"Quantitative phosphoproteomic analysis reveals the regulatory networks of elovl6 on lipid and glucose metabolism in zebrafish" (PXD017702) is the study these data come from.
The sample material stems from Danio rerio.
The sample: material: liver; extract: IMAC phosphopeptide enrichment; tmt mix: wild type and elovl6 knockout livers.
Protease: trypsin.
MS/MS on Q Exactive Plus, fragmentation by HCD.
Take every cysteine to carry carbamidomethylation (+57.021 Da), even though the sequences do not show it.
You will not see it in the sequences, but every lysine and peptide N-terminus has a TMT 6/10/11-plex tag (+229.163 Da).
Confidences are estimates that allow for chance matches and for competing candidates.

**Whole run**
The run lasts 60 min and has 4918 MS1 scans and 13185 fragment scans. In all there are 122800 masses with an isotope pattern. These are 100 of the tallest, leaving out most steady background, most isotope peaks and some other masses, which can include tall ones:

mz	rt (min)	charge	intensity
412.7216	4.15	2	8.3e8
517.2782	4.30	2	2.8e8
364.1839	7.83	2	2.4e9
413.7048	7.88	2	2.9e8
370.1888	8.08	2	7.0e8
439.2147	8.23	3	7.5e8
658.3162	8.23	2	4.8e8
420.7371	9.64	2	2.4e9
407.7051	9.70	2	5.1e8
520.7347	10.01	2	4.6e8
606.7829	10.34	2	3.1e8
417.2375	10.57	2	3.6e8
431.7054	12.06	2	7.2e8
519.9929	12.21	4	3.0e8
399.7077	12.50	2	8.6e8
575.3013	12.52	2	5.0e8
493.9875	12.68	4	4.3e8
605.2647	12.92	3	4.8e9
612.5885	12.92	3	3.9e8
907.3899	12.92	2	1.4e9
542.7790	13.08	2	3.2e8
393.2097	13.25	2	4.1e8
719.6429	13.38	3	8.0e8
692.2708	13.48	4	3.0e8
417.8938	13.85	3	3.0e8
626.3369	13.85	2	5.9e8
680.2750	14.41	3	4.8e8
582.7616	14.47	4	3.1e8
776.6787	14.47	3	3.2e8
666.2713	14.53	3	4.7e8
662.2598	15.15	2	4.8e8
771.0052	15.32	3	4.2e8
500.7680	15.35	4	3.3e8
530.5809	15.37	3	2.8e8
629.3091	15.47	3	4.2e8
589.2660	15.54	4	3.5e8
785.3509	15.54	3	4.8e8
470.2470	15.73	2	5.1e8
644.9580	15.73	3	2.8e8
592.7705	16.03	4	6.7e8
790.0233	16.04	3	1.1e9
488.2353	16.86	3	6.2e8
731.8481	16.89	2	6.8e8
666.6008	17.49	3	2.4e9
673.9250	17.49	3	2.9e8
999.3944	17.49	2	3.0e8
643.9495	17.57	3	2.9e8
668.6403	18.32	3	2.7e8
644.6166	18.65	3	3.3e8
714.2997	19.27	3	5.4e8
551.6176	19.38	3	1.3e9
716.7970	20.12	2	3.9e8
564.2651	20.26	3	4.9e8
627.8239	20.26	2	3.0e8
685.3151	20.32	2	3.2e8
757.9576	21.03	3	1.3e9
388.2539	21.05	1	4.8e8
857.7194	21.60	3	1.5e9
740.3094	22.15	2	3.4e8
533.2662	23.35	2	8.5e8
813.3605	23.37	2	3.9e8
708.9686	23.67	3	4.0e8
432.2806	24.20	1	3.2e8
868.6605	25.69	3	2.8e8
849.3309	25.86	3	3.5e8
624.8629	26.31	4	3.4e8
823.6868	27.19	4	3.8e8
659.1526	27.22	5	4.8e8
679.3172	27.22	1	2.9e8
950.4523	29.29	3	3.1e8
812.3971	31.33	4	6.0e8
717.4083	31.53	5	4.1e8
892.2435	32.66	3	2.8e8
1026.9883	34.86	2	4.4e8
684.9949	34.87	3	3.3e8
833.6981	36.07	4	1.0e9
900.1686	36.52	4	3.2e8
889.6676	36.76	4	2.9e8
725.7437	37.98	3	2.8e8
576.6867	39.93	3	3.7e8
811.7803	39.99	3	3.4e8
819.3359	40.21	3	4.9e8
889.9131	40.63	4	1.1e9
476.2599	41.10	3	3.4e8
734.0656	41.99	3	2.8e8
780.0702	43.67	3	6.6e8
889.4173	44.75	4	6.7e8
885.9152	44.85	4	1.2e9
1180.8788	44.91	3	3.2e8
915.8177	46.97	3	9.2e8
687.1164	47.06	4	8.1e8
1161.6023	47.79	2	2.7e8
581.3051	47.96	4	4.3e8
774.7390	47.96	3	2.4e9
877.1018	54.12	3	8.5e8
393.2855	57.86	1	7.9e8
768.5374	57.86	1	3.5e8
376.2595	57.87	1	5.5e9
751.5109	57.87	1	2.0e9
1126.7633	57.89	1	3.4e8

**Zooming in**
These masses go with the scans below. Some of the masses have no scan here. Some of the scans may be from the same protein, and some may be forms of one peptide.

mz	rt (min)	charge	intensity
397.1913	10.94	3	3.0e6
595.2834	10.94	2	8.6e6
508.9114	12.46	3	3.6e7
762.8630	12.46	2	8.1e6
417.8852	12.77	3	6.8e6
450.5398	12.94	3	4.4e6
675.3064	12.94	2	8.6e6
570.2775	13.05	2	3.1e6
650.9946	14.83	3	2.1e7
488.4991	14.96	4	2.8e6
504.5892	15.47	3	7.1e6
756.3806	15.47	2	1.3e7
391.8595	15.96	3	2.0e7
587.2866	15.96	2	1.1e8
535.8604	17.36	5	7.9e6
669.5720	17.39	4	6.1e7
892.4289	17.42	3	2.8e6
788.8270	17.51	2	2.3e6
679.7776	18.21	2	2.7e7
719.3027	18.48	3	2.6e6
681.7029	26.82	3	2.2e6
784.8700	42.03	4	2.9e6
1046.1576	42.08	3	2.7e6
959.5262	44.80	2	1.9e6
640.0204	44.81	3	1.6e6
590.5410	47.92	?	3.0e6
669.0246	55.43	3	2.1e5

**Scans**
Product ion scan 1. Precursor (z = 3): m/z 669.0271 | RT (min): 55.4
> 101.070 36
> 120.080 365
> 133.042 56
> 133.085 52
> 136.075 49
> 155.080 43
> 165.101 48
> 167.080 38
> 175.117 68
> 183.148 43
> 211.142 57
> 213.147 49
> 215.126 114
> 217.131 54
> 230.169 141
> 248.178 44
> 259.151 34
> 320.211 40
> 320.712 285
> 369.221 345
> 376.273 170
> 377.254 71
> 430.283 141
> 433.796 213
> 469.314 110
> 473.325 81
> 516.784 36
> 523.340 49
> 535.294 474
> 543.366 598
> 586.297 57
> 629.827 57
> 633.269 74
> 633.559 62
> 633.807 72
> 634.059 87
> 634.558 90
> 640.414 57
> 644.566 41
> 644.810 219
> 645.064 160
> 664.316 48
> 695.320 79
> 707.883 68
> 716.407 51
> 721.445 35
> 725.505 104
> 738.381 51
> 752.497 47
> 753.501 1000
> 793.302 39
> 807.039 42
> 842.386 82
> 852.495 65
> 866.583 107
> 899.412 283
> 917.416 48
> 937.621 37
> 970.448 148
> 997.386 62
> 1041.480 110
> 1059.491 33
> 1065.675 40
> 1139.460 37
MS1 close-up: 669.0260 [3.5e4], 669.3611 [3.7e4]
Top candidate: SLLPLIAAGFCPS[Phospho]PPR
Conf.: highly likely, 90%
Could also be: none close
Fragment ions: 753.501 = b5 | 543.366 = b3 | 535.294 = y5-H3PO4 | 120.080 = imm F | 369.221 = y3 | 899.412 = y8-H3PO4 | 970.448 = y9-H3PO4 | 230.169 = cleaved tag | 430.283 = b2 | 1041.480 = y10-H3PO4 | 866.583 = b6 | 725.505 = a5 | 842.386 = y7-H3PO4 | 695.320 = y6-H3PO4 | 633.269 = y5 | 175.117 = y1 | 997.386 = y8 | 640.414 = b4 | 211.142 = int. LP | 133.042 = imm C(cam) | 183.148 = int. LP-CO | 1065.675 = b9 | 793.302 = y6 | 1139.460 = y10 | 937.621 = b7

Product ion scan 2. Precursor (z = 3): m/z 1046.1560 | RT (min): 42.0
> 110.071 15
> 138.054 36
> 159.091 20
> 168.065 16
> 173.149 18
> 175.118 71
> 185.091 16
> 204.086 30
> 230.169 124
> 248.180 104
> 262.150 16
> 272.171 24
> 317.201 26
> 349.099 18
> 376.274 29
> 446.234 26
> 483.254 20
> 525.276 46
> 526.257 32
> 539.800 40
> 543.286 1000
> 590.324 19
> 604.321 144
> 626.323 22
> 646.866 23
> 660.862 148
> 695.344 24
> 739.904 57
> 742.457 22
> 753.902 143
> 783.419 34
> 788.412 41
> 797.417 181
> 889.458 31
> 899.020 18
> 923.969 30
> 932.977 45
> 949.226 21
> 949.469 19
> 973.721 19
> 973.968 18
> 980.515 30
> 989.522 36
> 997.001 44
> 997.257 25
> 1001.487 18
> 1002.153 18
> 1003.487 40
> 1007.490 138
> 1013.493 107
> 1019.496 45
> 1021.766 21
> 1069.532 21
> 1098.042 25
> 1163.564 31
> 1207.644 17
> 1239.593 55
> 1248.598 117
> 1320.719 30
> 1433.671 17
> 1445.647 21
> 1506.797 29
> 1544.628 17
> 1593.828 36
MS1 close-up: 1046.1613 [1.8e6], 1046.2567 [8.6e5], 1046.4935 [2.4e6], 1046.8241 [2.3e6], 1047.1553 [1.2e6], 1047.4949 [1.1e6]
Top candidate: SSGMKEELWSPSSICGMST[Phospho]PPSSR
Conf.: highly likely, 90%
Could also be: SSGMKEELWSPSSICGMS[Phospho]TPPSSR [less likely, 5%]
Same sequence; the site is what is uncertain.
Fragment ions (best match): 543.286 = y5 | 797.417 = b10 2+ | 660.862 = b8 2+ | 604.321 = b7 2+ | 753.902 = b9 2+ | 230.169 = cleaved tag | 1248.598 = b19-H3PO4 2+ | 1013.493 = prec-H3PO4 3+ | 175.118 = y1 | 525.276 = y5-H2O | 932.977 = b13 2+ | 788.412 = b10-H2O 2+ | 539.800 = b6 2+ | 989.522 = b14 2+ | 1593.828 = b10 | 526.257 = y5-NH3 | 889.458 = b12 2+ | 1163.564 = b17 2+ | 1320.719 = b8 | 923.969 = b13-H2O 2+ | 980.515 = b14-H2O 2+ | 1506.797 = b9 | 446.234 = y4 | 317.201 = b1 | 1098.042 = b16 2+ | 626.323 = y6-H3PO4 | 1069.532 = b15 2+ | 1445.647 = y14-H3PO4 | 159.091 = imm W | 349.099 = int. CGM | 1207.644 = b7 | 185.091 = int. SP | 262.150 = y2

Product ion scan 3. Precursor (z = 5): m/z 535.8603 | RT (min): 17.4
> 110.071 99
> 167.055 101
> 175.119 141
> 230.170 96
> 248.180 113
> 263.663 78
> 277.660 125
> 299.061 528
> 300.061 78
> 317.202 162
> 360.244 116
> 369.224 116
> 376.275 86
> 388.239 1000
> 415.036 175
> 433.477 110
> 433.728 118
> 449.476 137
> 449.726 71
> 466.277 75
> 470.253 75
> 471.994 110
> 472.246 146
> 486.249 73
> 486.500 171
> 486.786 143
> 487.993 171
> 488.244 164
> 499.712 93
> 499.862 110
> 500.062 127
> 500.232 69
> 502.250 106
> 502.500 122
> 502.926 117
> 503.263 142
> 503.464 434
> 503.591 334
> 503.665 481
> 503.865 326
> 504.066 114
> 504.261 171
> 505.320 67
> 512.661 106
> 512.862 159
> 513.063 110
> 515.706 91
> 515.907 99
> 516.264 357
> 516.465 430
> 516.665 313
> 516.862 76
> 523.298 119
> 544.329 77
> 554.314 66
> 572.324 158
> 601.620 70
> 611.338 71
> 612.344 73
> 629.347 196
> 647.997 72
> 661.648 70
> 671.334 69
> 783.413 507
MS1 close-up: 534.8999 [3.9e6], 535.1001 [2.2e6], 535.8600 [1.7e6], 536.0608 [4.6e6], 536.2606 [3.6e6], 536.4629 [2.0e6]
Top candidate: SAPSGPM[Oxidation]GRPS[Phospho]RDRDPYGPPPR
Conf.: almost certain, 98%
Could also be: none close
Fragment ions: 388.239 = b2 | 783.413 = y7 | 516.465 = prec-H3PO4 5+ isotope | 516.264 = prec-H3PO4 5+ | 516.665 = prec-H3PO4 5+ 2nd isotope | 629.347 = b5 | 317.202 = b1 | 572.324 = b4 | 175.119 = y1 | 523.298 = y5 | 369.224 = y3 | 360.244 = a2 | 230.170 = cleaved tag | 544.329 = a4 | 516.862 = prec-H3PO4 5+ 3rd isotope | 466.277 = y4 | 449.726 = y8 2+ | 611.338 = b5-H2O | 601.620 = y15 3+ | 554.314 = b4-H2O

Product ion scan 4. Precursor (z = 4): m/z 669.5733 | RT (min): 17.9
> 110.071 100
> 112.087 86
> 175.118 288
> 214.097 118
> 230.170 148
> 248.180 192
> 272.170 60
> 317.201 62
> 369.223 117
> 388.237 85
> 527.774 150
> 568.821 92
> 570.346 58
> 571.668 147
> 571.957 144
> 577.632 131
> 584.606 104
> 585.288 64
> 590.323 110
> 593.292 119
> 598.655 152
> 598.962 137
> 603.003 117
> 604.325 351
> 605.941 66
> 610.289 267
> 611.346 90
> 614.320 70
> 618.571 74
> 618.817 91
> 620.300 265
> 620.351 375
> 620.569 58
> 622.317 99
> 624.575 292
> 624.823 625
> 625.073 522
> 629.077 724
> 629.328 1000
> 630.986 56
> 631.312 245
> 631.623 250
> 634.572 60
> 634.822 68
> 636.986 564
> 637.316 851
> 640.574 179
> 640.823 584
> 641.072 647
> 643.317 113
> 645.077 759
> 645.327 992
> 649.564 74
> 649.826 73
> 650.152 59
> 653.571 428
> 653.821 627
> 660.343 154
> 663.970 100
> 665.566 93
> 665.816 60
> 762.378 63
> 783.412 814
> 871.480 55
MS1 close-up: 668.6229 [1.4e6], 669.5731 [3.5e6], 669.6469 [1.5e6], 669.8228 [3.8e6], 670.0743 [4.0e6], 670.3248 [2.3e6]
Same neutral mass as scan 3, in a different charge state and at about the same time. A modification may sit on another residue here, which would move the fragments between the two sites. Recurring here: that scan's b1, b2, y1, y3 and y7.
Top candidate: SAPS[Phospho]GPM[Oxidation]GRPSRDRDPYGPPPR
Conf.: more likely than not, 80%
Could also be: SAPSGPM[Oxidation]GRPS[Phospho]RDRDPYGPPPR [less likely, 15%]
Same sequence; the site is what is uncertain.
Fragment ions (best match): 645.327 = prec-H3PO4 4+ isotope | 783.412 = y7 | 645.077 = prec-H3PO4 4+ | 653.821 = prec-CH4SO 4+ isotope | 653.571 = prec-CH4SO 4+ | 175.118 = y1 | 631.623 = b15 3+ | 527.774 = y9 2+ | 230.170 = cleaved tag | 369.223 = y3 | 663.970 = b16 3+ | 112.087 = imm R-NH3 | 388.237 = b2 | 585.288 = y10 2+ | 762.378 = b13-H3PO4 2+ | 317.201 = b1 | 272.170 = y2

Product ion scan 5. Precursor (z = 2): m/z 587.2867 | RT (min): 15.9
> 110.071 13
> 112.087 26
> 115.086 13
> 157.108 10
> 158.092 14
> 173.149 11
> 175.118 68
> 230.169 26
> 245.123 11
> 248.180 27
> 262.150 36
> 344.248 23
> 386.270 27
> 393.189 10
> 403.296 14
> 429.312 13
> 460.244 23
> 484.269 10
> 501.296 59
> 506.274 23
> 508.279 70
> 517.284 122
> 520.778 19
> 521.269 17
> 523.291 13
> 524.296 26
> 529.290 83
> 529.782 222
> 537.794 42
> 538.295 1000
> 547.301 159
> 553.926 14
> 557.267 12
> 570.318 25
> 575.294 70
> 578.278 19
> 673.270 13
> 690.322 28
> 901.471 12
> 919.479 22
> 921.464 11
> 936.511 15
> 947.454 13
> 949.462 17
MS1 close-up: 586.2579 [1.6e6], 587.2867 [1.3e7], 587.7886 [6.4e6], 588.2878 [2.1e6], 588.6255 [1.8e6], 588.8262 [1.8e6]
Top candidate: RDS[Phospho]LMSR
Conf.: almost certain, 99%
Could also be: none close
Fragment ions: 538.295 = prec-H3PO4 2+ | 575.294 = y5-H3PO4 | 175.118 = y1 | 501.296 = b2 | 262.150 = y2 | 690.322 = y6-H3PO4 | 386.270 = b1 | 230.169 = cleaved tag | 112.087 = imm R-NH3 | 570.318 = b3-H3PO4 | 506.274 = y4 | 578.278 = prec-H2O 2+ | 158.092 = y1-NH3 | 673.270 = y5 | 901.471 = b6-H3PO4 | 245.123 = y2-NH3 | 393.189 = y3 | 484.269 = b2-NH3 | 157.108 = y1-H2O

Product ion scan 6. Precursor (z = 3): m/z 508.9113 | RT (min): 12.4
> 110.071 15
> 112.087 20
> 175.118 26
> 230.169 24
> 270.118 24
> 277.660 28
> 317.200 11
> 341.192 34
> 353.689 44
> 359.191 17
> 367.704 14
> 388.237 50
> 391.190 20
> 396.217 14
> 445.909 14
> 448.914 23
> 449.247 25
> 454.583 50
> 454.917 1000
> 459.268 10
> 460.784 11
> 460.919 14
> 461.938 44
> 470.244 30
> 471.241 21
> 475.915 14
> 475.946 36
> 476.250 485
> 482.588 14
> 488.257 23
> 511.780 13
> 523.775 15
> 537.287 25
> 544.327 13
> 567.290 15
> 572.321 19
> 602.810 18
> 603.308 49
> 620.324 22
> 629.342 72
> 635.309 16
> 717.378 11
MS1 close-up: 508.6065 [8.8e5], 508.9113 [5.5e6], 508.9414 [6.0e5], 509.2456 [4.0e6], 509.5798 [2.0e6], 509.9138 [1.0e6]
Against scan 3, the neutral mass is about 1150.55 Da lighter. Recurring here: that scan's b1, b2, b4, b5 and y1.
Top candidate: SAPSGPM[Oxidation]GRPS[Phospho]R
Conf.: almost certain, 99%
Could also be: none close
Fragment ions: 476.250 = prec-H3PO4 3+ | 629.342 = b5 | 388.237 = b2 | 341.192 = y3-H3PO4 | 277.660 = y5-H3PO4 2+ | 175.118 = y1 | 230.169 = cleaved tag | 112.087 = imm R-NH3 | 572.321 = b4 | 544.327 = a4 | 317.200 = b1

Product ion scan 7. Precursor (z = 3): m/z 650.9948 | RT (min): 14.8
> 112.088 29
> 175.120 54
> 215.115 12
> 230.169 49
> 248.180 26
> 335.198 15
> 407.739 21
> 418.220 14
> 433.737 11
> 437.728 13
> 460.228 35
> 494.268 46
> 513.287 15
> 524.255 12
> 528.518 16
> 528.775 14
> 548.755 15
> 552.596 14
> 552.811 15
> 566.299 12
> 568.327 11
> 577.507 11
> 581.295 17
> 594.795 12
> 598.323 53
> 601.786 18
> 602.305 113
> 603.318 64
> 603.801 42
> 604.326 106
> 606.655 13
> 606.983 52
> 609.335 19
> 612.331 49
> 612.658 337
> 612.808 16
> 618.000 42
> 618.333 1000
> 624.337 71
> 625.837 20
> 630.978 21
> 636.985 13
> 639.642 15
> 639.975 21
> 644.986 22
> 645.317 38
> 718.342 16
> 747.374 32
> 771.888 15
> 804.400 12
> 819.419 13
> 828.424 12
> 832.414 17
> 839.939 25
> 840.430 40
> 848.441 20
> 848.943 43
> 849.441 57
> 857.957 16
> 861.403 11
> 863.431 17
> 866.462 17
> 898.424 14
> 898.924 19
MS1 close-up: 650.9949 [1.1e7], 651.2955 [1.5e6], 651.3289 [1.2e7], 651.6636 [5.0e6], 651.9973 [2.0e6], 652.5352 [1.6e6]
Top candidate: PGERQS[Phospho]IRDNSAVGR
Conf.: almost certain, 99%
Could also be: none close
Fragment ions: 618.333 = prec-H3PO4 3+ | 603.318 = y6 | 175.120 = y1 | 230.169 = cleaved tag | 494.268 = y9 2+ | 645.317 = prec-NH3 3+ | 112.088 = imm R-NH3 | 839.939 = b14-H3PO4 2+ | 644.986 = prec-H2O 3+ | 625.837 = b9-H3PO4 2+ | 866.462 = b6-H3PO4 | 718.342 = y7 | 513.287 = b3 | 335.198 = b4 2+ | 528.775 = y10-H3PO4 2+ | 437.728 = y8 2+ | 215.115 = y2-NH3 | 568.327 = b8-H3PO4 2+ | 433.737 = b6-H3PO4 2+

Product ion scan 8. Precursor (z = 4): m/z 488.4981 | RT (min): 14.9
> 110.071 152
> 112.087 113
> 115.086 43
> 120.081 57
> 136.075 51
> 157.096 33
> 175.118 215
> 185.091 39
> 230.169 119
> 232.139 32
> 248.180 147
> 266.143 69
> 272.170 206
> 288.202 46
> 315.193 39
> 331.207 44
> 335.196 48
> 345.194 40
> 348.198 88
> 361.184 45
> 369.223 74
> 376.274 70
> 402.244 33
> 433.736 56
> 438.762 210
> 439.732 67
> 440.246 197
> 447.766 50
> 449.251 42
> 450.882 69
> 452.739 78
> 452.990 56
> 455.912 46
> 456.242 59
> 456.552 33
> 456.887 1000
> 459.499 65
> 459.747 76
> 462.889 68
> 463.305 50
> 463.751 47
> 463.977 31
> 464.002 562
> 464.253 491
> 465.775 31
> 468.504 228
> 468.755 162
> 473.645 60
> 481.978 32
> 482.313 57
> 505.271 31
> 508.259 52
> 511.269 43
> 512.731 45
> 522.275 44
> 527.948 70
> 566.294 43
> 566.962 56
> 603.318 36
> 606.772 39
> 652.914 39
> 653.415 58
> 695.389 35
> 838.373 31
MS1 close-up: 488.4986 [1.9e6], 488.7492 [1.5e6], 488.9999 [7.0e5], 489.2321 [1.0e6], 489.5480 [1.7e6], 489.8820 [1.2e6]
Same neutral mass as scan 7, in a different charge state and at about the same time. Shared peaks include scan 7's b4 2+, y1 and y6.
Top candidate: PGERQS[Phospho]IRDNSAVGR
Conf.: highly likely, 95%
Could also be: none close
Fragment ions: 464.002 = prec-H3PO4 4+ | 464.253 = prec-H3PO4 4+ isotope | 175.118 = y1 | 230.169 = cleaved tag | 112.087 = imm R-NH3 | 433.736 = b6-H3PO4 2+ | 335.196 = b4 2+ | 331.207 = y3 | 603.318 = y6 | 402.244 = y4 | 232.139 = y2

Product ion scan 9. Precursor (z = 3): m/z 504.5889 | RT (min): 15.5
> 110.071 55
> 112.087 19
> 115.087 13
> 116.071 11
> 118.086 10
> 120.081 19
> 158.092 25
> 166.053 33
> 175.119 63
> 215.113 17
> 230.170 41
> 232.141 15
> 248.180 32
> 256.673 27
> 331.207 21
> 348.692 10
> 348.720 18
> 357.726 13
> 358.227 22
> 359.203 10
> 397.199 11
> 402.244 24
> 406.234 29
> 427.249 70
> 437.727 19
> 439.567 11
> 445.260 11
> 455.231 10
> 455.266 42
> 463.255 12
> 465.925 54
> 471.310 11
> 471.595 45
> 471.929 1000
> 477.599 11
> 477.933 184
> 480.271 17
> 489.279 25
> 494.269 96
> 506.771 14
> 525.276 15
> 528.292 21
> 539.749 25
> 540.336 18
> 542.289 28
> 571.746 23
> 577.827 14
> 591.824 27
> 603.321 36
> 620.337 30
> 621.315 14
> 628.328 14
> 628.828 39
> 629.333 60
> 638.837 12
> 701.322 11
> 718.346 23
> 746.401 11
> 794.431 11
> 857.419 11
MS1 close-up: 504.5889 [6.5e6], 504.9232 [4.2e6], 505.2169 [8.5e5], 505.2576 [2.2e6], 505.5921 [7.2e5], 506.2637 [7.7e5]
Compared with scan 7, this peptide measures about 439.22 Da lighter. The peaks in common include that scan's y1, y6, y7, y8 2+ and y9 2+.
Top candidate: QS[Phospho]IRDNSAVGR
Conf.: almost certain, 99%
Could also be: none close
Fragment ions: 471.929 = prec-H3PO4 3+ | 494.269 = y9 2+ | 427.249 = b2-H3PO4 | 175.119 = y1 | 230.170 = cleaved tag | 603.321 = y6 | 620.337 = b10-H3PO4 2+ | 406.234 = b5-H3PO4 2+ | 542.289 = b8-H3PO4 2+ | 591.824 = b9-H3PO4 2+ | 158.092 = y1-NH3 | 489.279 = y5 | 402.244 = y4 | 718.346 = y7 | 358.227 = b1 | 331.207 = y3 | 112.087 = imm R-NH3 | 437.727 = y8 2+ | 540.336 = b3-H3PO4 | 348.720 = b4-H3PO4 2+ | 215.113 = y2-NH3 | 232.141 = y2 | 506.771 = b7-H3PO4 2+ | 463.255 = b6-H3PO4 2+ | 701.322 = y7-NH3 | 857.419 = y8-NH3

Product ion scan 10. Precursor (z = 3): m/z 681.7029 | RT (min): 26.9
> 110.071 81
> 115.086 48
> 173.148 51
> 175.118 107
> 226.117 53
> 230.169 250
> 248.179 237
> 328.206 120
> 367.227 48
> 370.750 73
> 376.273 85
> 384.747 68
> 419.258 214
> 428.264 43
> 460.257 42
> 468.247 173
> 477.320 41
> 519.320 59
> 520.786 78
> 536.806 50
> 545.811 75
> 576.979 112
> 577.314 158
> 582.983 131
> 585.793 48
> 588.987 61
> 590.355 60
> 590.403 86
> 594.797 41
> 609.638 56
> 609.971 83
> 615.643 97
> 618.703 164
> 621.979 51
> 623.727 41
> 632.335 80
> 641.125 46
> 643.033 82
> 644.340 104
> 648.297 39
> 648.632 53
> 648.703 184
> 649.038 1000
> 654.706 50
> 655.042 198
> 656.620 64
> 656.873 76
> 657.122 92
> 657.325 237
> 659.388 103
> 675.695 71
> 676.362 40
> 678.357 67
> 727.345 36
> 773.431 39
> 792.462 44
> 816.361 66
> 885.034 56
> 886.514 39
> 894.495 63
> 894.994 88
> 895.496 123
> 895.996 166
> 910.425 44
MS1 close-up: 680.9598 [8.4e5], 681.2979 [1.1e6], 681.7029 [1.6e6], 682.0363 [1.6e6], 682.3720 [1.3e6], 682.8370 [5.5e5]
Top candidate: HSKCS[Phospho]LSDLTK
Conf.: about even, 55%
Could also be: HS[Phospho]KCSLSDLTK [about even, 40%]
Same sequence; the site is what is uncertain.
Fragment ions (best match): 649.038 = prec-H3PO4 3+ | 230.169 = cleaved tag | 590.403 = y3 | 376.273 = y1 | 110.071 = imm H | 520.786 = b5-H3PO4 2+ | 675.695 = prec-H2O 3+ | 678.357 = b8-H3PO4 2+ | 367.227 = b1 | 792.462 = y5 | 477.320 = y2 | 727.345 = b8 2+

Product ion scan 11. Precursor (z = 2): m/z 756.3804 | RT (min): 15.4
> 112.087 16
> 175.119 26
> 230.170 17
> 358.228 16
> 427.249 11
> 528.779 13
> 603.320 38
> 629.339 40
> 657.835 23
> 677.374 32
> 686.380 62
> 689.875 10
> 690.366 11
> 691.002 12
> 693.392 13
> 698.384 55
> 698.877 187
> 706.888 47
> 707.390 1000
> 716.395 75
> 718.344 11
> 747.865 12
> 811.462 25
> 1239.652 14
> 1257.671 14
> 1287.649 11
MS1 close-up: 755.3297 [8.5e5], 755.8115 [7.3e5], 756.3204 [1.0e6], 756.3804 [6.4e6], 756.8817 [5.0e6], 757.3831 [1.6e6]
The same neutral mass as scan 9, at another charge and at about the same time. The peaks in common include that scan's b1, y1, y6 and y7.
Top candidate: QS[Phospho]IRDNSAVGR
Conf.: almost certain, 99%
Could also be: none close
Fragment ions: 707.390 = prec-H3PO4 2+ | 603.320 = y6 | 175.119 = y1 | 811.462 = b5-H3PO4 | 230.170 = cleaved tag | 112.087 = imm R-NH3 | 358.228 = b1 | 1239.652 = b10-H3PO4 | 528.779 = y10-H3PO4 2+ | 747.865 = prec-NH3 2+ | 427.249 = b2-H3PO4 | 718.344 = y7

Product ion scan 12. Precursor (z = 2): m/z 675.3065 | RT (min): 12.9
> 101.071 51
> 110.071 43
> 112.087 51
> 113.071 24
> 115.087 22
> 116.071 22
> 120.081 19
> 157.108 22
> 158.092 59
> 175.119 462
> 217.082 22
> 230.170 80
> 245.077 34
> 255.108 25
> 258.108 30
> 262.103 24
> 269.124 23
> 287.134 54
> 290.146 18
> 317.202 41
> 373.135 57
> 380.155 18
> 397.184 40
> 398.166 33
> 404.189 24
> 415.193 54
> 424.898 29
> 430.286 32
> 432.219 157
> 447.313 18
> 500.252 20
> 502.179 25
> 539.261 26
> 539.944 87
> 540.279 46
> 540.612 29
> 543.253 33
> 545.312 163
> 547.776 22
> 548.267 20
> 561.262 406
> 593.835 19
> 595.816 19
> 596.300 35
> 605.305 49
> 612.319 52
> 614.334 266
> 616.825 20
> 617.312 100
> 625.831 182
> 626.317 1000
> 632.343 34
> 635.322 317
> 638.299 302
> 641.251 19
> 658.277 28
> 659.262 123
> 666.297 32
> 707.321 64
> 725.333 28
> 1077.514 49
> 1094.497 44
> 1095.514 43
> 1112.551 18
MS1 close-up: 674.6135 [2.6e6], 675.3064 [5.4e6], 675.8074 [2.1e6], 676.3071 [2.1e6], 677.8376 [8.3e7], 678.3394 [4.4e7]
Top candidate: SLDS[Phospho]PHNDR
Conf.: almost certain, 99%
Could also be: none close
Fragment ions: 626.317 = prec-H3PO4 2+ | 175.119 = y1 | 638.299 = y5 | 614.334 = b4-H3PO4 | 545.312 = b3 | 230.170 = cleaved tag | 707.321 = y6-H3PO4 | 158.092 = y1-NH3 | 112.087 = imm R-NH3 | 1077.514 = b8-H3PO4 | 110.071 = imm H | 317.202 = b1 | 666.297 = prec-H2O 2+ | 430.286 = b2 | 539.261 = b8-H3PO4 2+ | 404.189 = y3 | 157.108 = y1-H2O | 290.146 = y2

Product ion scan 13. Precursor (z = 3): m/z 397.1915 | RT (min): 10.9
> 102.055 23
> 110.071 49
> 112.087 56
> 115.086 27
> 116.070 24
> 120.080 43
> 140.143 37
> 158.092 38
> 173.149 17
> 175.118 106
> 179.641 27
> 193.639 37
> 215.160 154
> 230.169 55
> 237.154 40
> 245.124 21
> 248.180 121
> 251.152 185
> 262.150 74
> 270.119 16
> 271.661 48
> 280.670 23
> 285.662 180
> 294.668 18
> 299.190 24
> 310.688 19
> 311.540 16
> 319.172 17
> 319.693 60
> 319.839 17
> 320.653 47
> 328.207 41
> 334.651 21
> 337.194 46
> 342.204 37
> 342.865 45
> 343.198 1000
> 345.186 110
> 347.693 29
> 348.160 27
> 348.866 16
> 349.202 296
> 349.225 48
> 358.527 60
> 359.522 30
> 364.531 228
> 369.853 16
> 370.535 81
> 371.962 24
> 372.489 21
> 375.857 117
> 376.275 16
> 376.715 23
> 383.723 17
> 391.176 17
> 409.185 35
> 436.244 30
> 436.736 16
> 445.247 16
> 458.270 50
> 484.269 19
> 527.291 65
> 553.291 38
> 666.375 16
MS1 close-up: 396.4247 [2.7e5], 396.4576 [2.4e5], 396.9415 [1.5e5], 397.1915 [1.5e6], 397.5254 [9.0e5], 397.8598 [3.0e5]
Compared with scan 5, this peptide measures about 15.99 Da heavier. Shared peaks include scan 5's y1 and y2. Moved by the same mass: scan 5's y3 to 409.185.
Top candidate: RDS[Phospho]LM[Oxidation]SR
Conf.: almost certain, 99%
Could also be: none close
Fragment ions: 364.531 = prec-H3PO4 3+ | 251.152 = b2 2+ | 285.662 = b3-H3PO4 2+ | 375.857 = prec-CH4SO 3+ | 345.186 = y3-CH4SO | 175.118 = y1 | 262.150 = y2 | 112.087 = imm R-NH3 | 230.169 = cleaved tag | 458.270 = y4-CH4SO | 158.092 = y1-NH3 | 193.639 = b1 2+ | 342.204 = b4-H3PO4 2+ | 409.185 = y3 | 348.160 = int. LM[Oxidation]S | 334.651 = b3 2+ | 245.124 = y2-NH3 | 484.269 = b2-NH3 | 391.176 = y3-H2O

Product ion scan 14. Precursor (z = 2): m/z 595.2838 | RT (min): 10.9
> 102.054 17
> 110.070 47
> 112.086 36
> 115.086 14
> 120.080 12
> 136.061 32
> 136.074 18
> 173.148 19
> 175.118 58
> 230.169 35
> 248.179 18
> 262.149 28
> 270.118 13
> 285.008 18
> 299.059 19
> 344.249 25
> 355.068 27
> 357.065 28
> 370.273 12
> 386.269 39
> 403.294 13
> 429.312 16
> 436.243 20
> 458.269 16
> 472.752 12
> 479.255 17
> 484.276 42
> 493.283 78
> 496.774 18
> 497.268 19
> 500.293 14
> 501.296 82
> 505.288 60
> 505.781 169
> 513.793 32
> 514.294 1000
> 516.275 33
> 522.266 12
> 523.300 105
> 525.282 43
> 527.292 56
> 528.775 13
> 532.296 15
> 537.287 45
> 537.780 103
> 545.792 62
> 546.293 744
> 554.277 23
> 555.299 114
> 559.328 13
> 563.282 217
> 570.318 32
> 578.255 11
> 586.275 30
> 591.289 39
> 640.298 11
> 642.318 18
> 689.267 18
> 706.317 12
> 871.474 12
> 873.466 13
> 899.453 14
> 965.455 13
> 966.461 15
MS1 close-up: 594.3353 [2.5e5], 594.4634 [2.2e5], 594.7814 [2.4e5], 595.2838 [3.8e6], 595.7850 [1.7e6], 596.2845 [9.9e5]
Against scan 5, this peptide measures about 15.99 Da heavier. The peaks in common include that scan's b1, b2, y1 and y2. Shifted by that mass: that scan's y4 to 522.266, y5 to 689.267.
Top candidate: RDS[Phospho]LM[Oxidation]SR
Conf.: almost certain, 98%
Could also be: none close
Fragment ions: 546.293 = prec-H3PO4 2+ | 563.282 = prec-CH4SO 2+ | 501.296 = b2 | 175.118 = y1 | 386.269 = b1 | 591.289 = y5-H3PO4 | 112.086 = imm R-NH3 | 230.169 = cleaved tag | 570.318 = b3-H3PO4 | 586.275 = prec-H2O 2+ | 262.149 = y2 | 689.267 = y5 | 458.269 = y4-CH4SO | 706.317 = y6-H3PO4 | 522.266 = y4 | 640.298 = a3

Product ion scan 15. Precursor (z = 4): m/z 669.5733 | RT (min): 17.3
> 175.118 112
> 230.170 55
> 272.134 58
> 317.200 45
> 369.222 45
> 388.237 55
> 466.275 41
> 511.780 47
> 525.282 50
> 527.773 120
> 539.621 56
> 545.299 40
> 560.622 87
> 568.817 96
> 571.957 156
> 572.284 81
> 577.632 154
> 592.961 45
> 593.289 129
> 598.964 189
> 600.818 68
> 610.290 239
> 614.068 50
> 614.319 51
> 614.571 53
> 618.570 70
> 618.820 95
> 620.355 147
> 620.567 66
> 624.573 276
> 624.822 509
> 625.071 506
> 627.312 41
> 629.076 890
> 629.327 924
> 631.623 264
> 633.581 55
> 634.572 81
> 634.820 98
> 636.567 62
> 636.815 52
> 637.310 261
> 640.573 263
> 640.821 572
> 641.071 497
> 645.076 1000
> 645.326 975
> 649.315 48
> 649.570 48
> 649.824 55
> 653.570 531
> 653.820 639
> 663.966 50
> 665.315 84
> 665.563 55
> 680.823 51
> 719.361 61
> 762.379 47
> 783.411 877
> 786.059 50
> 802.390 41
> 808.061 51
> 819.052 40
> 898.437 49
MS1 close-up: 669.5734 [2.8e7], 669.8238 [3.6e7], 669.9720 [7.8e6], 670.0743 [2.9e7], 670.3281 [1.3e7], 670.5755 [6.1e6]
The same neutral mass as scan 3, at another charge and at about the same time. A modification may sit on another residue here, which would move the fragments between the two sites. Shared peaks include scan 3's b1, b2, y1, y3, y4 and y7.
Top candidate: SAPS[Phospho]GPM[Oxidation]GRPSRDRDPYGPPPR
Conf.: more likely than not, 70%
Could also be: SAPSGPM[Oxidation]GRPS[Phospho]RDRDPYGPPPR [less likely, 15%]
Same sequence; the site is what is uncertain.
Fragment ions (best match): 645.076 = prec-H3PO4 4+ | 645.326 = prec-H3PO4 4+ isotope | 783.411 = y7 | 653.820 = prec-CH4SO 4+ isotope | 653.570 = prec-CH4SO 4+ | 631.623 = b15 3+ | 527.773 = y9 2+ | 175.118 = y1 | 665.315 = prec-NH3 4+ | 388.237 = b2 | 665.563 = prec-NH3 4+ isotope | 230.170 = cleaved tag | 898.437 = y8 | 762.379 = b13-H3PO4 2+ | 369.222 = y3 | 317.200 = b1 | 466.275 = y4

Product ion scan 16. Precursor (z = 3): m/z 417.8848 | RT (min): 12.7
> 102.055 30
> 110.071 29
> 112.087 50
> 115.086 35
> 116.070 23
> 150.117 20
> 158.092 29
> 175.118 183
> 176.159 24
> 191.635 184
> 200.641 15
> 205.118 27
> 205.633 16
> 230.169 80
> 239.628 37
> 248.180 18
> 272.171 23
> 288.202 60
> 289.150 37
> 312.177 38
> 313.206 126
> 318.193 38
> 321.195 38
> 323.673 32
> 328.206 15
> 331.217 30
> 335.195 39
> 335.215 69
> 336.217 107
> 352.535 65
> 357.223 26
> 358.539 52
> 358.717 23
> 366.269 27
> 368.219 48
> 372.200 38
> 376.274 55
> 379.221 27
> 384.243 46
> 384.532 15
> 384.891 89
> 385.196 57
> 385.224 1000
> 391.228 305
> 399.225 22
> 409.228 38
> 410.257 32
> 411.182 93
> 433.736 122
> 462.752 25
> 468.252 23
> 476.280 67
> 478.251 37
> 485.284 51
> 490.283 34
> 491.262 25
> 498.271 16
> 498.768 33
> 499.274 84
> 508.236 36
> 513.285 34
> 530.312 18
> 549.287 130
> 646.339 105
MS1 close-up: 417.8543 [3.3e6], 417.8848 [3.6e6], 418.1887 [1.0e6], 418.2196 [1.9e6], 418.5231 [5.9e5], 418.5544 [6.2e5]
Compared with scan 7, this peptide measures about 699.33 Da lighter. Recurring here: that scan's b3, b4 2+ and y1.
Top candidate: PGERQS[Phospho]IR
Conf.: highly likely, 85%
Could also be: none close
Fragment ions: 385.224 = prec-H3PO4 3+ | 175.118 = y1 | 433.736 = b6-H3PO4 2+ | 230.169 = cleaved tag | 288.202 = y2 | 112.087 = imm R-NH3 | 384.243 = b2 | 335.195 = b4 2+ | 321.195 = y5-H3PO4 2+ | 513.285 = b3 | 490.283 = b7-H3PO4 2+ | 102.055 = imm E | 158.092 = y1-NH3 | 357.223 = y3-H3PO4 | 399.225 = b5 2+

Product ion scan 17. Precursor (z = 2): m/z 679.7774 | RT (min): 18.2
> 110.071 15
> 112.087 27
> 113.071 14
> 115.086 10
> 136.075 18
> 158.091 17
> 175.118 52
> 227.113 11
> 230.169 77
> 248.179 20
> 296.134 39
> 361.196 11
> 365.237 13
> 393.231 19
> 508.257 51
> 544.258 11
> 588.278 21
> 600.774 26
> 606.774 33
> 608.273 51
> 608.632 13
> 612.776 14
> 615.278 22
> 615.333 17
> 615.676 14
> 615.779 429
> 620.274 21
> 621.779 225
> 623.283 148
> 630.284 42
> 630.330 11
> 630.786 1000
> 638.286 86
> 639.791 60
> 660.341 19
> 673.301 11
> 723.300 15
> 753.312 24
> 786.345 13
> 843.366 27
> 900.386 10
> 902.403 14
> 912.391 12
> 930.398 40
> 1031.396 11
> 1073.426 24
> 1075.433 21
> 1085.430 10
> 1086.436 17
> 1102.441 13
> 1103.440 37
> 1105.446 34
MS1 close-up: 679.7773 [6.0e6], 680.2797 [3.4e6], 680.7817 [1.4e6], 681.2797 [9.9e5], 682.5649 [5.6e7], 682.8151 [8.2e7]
Top candidate: YDDYGSSS[Phospho]R
Conf.: about even, 55%
Could also be: YDDYGSS[Phospho]SR [less likely, 25%]; YDDYGS[Phospho]SSR [less likely, 5%]
Same sequence; the site is what is uncertain.
Fragment ions (best match): 630.786 = prec-H3PO4 2+ | 623.283 = b3 | 638.286 = y6-H3PO4 | 230.169 = cleaved tag | 175.118 = y1 | 508.257 = b2 | 930.398 = b6 | 843.366 = b5 | 112.087 = imm R-NH3 | 753.312 = y7-H3PO4 | 393.231 = b1 | 136.075 = imm Y | 158.091 = y1-NH3 | 902.403 = a6 | 365.237 = a1 | 786.345 = b4 | 912.391 = b6-H2O

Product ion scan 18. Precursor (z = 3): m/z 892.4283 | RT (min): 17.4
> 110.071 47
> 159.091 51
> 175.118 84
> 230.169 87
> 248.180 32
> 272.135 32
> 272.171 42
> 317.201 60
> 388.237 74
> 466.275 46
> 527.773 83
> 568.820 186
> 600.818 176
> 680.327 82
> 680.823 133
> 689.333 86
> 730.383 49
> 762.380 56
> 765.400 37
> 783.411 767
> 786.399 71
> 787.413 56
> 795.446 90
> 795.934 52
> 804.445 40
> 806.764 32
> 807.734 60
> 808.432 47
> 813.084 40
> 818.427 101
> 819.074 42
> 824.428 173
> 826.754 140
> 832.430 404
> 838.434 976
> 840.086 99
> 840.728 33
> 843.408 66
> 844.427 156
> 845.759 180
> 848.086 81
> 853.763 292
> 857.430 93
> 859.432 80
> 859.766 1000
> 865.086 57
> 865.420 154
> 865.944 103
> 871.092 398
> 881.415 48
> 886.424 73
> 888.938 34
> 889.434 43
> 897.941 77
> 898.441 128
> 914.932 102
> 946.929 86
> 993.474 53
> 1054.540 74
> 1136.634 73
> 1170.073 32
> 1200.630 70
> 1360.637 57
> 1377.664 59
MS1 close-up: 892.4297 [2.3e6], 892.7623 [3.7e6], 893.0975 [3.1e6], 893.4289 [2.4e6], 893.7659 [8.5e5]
Same neutral mass as scan 3, in a different charge state and at about the same time. A modification may sit on another residue here, which would move the fragments between the two sites. Recurring here: that scan's b1, b2, y1, y4 and y7.
Top candidate: SAPS[Phospho]GPM[Oxidation]GRPSRDRDPYGPPPR
Conf.: about even, 60%
Could also be: SAPSGPM[Oxidation]GRPS[Phospho]RDRDPYGPPPR [less likely, 25%]
Same sequence; the site is what is uncertain.
Fragment ions (best match): 859.766 = prec-H3PO4 3+ | 783.411 = y7 | 871.092 = prec-CH4SO 3+ | 824.428 = y14-H2O 2+ | 898.441 = y8 | 230.169 = cleaved tag | 946.929 = b15 2+ | 175.118 = y1 | 527.773 = y9 2+ | 897.941 = b15-H3PO4 2+ | 1054.540 = y9 | 388.237 = b2 | 886.424 = prec-H2O 3+ | 317.201 = b1 | 762.380 = b13-H3PO4 2+ | 881.415 = y8-NH3 | 466.275 = y4 | 272.171 = y2

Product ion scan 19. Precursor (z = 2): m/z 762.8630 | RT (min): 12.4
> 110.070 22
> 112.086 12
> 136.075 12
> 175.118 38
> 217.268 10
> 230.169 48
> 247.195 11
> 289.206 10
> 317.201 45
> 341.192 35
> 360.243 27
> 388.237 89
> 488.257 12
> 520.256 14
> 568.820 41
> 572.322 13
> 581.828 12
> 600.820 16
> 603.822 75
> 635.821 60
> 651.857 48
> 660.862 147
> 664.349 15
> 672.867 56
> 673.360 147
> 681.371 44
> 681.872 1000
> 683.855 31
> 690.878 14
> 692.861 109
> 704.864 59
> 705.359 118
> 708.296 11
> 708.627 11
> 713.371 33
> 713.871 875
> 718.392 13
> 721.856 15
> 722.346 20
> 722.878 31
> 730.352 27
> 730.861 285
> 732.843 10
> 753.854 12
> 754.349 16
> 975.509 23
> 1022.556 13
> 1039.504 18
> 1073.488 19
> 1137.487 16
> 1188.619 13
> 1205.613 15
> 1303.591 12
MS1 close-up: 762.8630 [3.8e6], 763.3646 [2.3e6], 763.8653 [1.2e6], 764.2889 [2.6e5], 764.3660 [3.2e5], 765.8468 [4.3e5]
Same neutral mass as scan 6, in a different charge state and at about the same time. The peaks in common include that scan's b1, b2, b4 and y1.
Top candidate: SAPSGPM[Oxidation]GRPS[Phospho]R
Conf.: more likely than not, 80%
Could also be: SAPS[Phospho]GPM[Oxidation]GRPSR [less likely, 10%]
Same sequence; the site is what is uncertain.
Fragment ions (best match): 713.871 = prec-H3PO4 2+ | 730.861 = prec-CH4SO 2+ | 388.237 = b2 | 230.169 = cleaved tag | 317.201 = b1 | 175.118 = y1 | 341.192 = y3-H3PO4 | 360.243 = a2 | 1073.488 = y10-CH4SO | 1039.504 = y10-H3PO4 | 754.349 = prec-NH3 2+ | 1137.487 = y10 | 520.256 = y10-H3PO4 2+ | 572.322 = b4 | 1022.556 = b9-CH4SO | 753.854 = prec-H2O 2+ | 112.086 = imm R-NH3 | 289.206 = a1

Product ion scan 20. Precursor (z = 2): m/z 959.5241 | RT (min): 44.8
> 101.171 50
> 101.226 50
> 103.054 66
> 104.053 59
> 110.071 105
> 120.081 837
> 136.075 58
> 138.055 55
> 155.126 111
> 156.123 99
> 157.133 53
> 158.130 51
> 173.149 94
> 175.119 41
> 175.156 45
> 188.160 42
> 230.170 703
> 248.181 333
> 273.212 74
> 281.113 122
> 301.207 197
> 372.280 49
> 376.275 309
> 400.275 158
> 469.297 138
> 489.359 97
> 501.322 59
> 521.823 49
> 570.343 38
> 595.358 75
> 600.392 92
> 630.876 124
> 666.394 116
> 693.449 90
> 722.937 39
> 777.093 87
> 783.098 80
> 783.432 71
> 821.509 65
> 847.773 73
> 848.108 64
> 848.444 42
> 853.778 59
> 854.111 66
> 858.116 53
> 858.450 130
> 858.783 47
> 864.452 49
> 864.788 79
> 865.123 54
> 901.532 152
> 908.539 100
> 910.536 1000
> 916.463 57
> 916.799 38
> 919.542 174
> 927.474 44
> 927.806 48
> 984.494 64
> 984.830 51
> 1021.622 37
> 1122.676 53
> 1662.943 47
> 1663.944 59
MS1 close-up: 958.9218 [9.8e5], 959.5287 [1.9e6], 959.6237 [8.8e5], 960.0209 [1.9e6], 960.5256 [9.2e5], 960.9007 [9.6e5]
Top candidate: AVS[Phospho]TQTLSGAGFLK
Conf.: highly likely, 95%
Could also be: none close
Fragment ions: 910.536 = prec-H3PO4 2+ | 120.081 = imm F | 230.170 = cleaved tag | 376.275 = y1 | 301.207 = b1 | 400.275 = b2 | 469.297 = b3-H3PO4 | 908.539 = y7 | 489.359 = y2 | 693.449 = y4 | 273.212 = a1 | 821.509 = y6 | 1122.676 = y9 | 372.280 = a2 | 570.343 = b4-H3PO4 | 1021.622 = y8

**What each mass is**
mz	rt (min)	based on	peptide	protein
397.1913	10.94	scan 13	RDS[Phospho]LM[Oxidation]SR	rbmx
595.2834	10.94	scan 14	RDS[Phospho]LM[Oxidation]SR	rbmx
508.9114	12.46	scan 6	SAPSGPM[Oxidation]GRPS[Phospho]R	rbmx
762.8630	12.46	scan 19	SAPSGPM[Oxidation]GRPS[Phospho]R (site uncertain)	rbmx
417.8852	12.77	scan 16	PGERQS[Phospho]IR	tgm1l1
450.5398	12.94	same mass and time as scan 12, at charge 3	SLDS[Phospho]PHNDR	snx1a
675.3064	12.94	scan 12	SLDS[Phospho]PHNDR	snx1a
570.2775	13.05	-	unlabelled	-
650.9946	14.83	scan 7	PGERQS[Phospho]IRDNSAVGR	tgm1l1
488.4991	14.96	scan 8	PGERQS[Phospho]IRDNSAVGR	tgm1l1
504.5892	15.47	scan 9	QS[Phospho]IRDNSAVGR	tgm1l1
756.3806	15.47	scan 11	QS[Phospho]IRDNSAVGR	tgm1l1
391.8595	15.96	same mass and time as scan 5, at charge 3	RDS[Phospho]LMSR	rbmx
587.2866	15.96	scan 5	RDS[Phospho]LMSR	rbmx
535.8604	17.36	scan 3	SAPSGPM[Oxidation]GRPS[Phospho]RDRDPYGPPPR	rbmx
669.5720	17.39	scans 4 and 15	SAPS[Phospho]GPM[Oxidation]GRPSRDRDPYGPPPR (site uncertain)	rbmx
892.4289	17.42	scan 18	SAPS[Phospho]GPM[Oxidation]GRPSRDRDPYGPPPR (site uncertain)	rbmx
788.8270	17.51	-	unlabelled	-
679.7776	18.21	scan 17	YDDYGSSS[Phospho]R (site uncertain)	rbmx
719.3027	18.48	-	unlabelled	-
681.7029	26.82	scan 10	HSKCS[Phospho]LSDLTK (site uncertain)	tsc1a
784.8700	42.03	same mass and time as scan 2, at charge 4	SSGMKEELWSPSSICGMST[Phospho]PPSSR (site uncertain)	tsc1a
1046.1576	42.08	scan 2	SSGMKEELWSPSSICGMST[Phospho]PPSSR (site uncertain)	tsc1a
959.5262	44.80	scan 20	AVS[Phospho]TQTLSGAGFLK	snx1a
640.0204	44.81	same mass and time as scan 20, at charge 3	AVS[Phospho]TQTLSGAGFLK	snx1a
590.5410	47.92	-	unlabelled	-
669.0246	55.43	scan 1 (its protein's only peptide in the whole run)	SLLPLIAAGFCPS[Phospho]PPR	vars1 (rests on one peptide)

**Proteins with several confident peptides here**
- Scans 2 and 10: 2 peptides of TSC complex subunit 1a (tsc1a, A0ACD6B7X0). These scans cover residues 344-367 and 553-563 of its 1137 residues.
- Scans 3, 4, 5, 6, 13, 14, 15, 17, 18 and 19: 4 peptides of RNA-binding motif protein, X chromosome (rbmx, Q7ZWA3). These scans cover residues 156-184 and 301-309 of its 379 residues.
- Scans 7, 8, 9, 11 and 16: 3 peptides of Protein-glutamine gamma-glutamyltransferase K (tgm1l1, A0ACD6B7Y3). These scans cover residues 2-16 of its 783 residues.
- Scans 12 and 20: 2 peptides of Sorting nexin-1 (snx1a, B3DKJ3). These scans cover residues 234-242 and 413-426 of its 662 residues.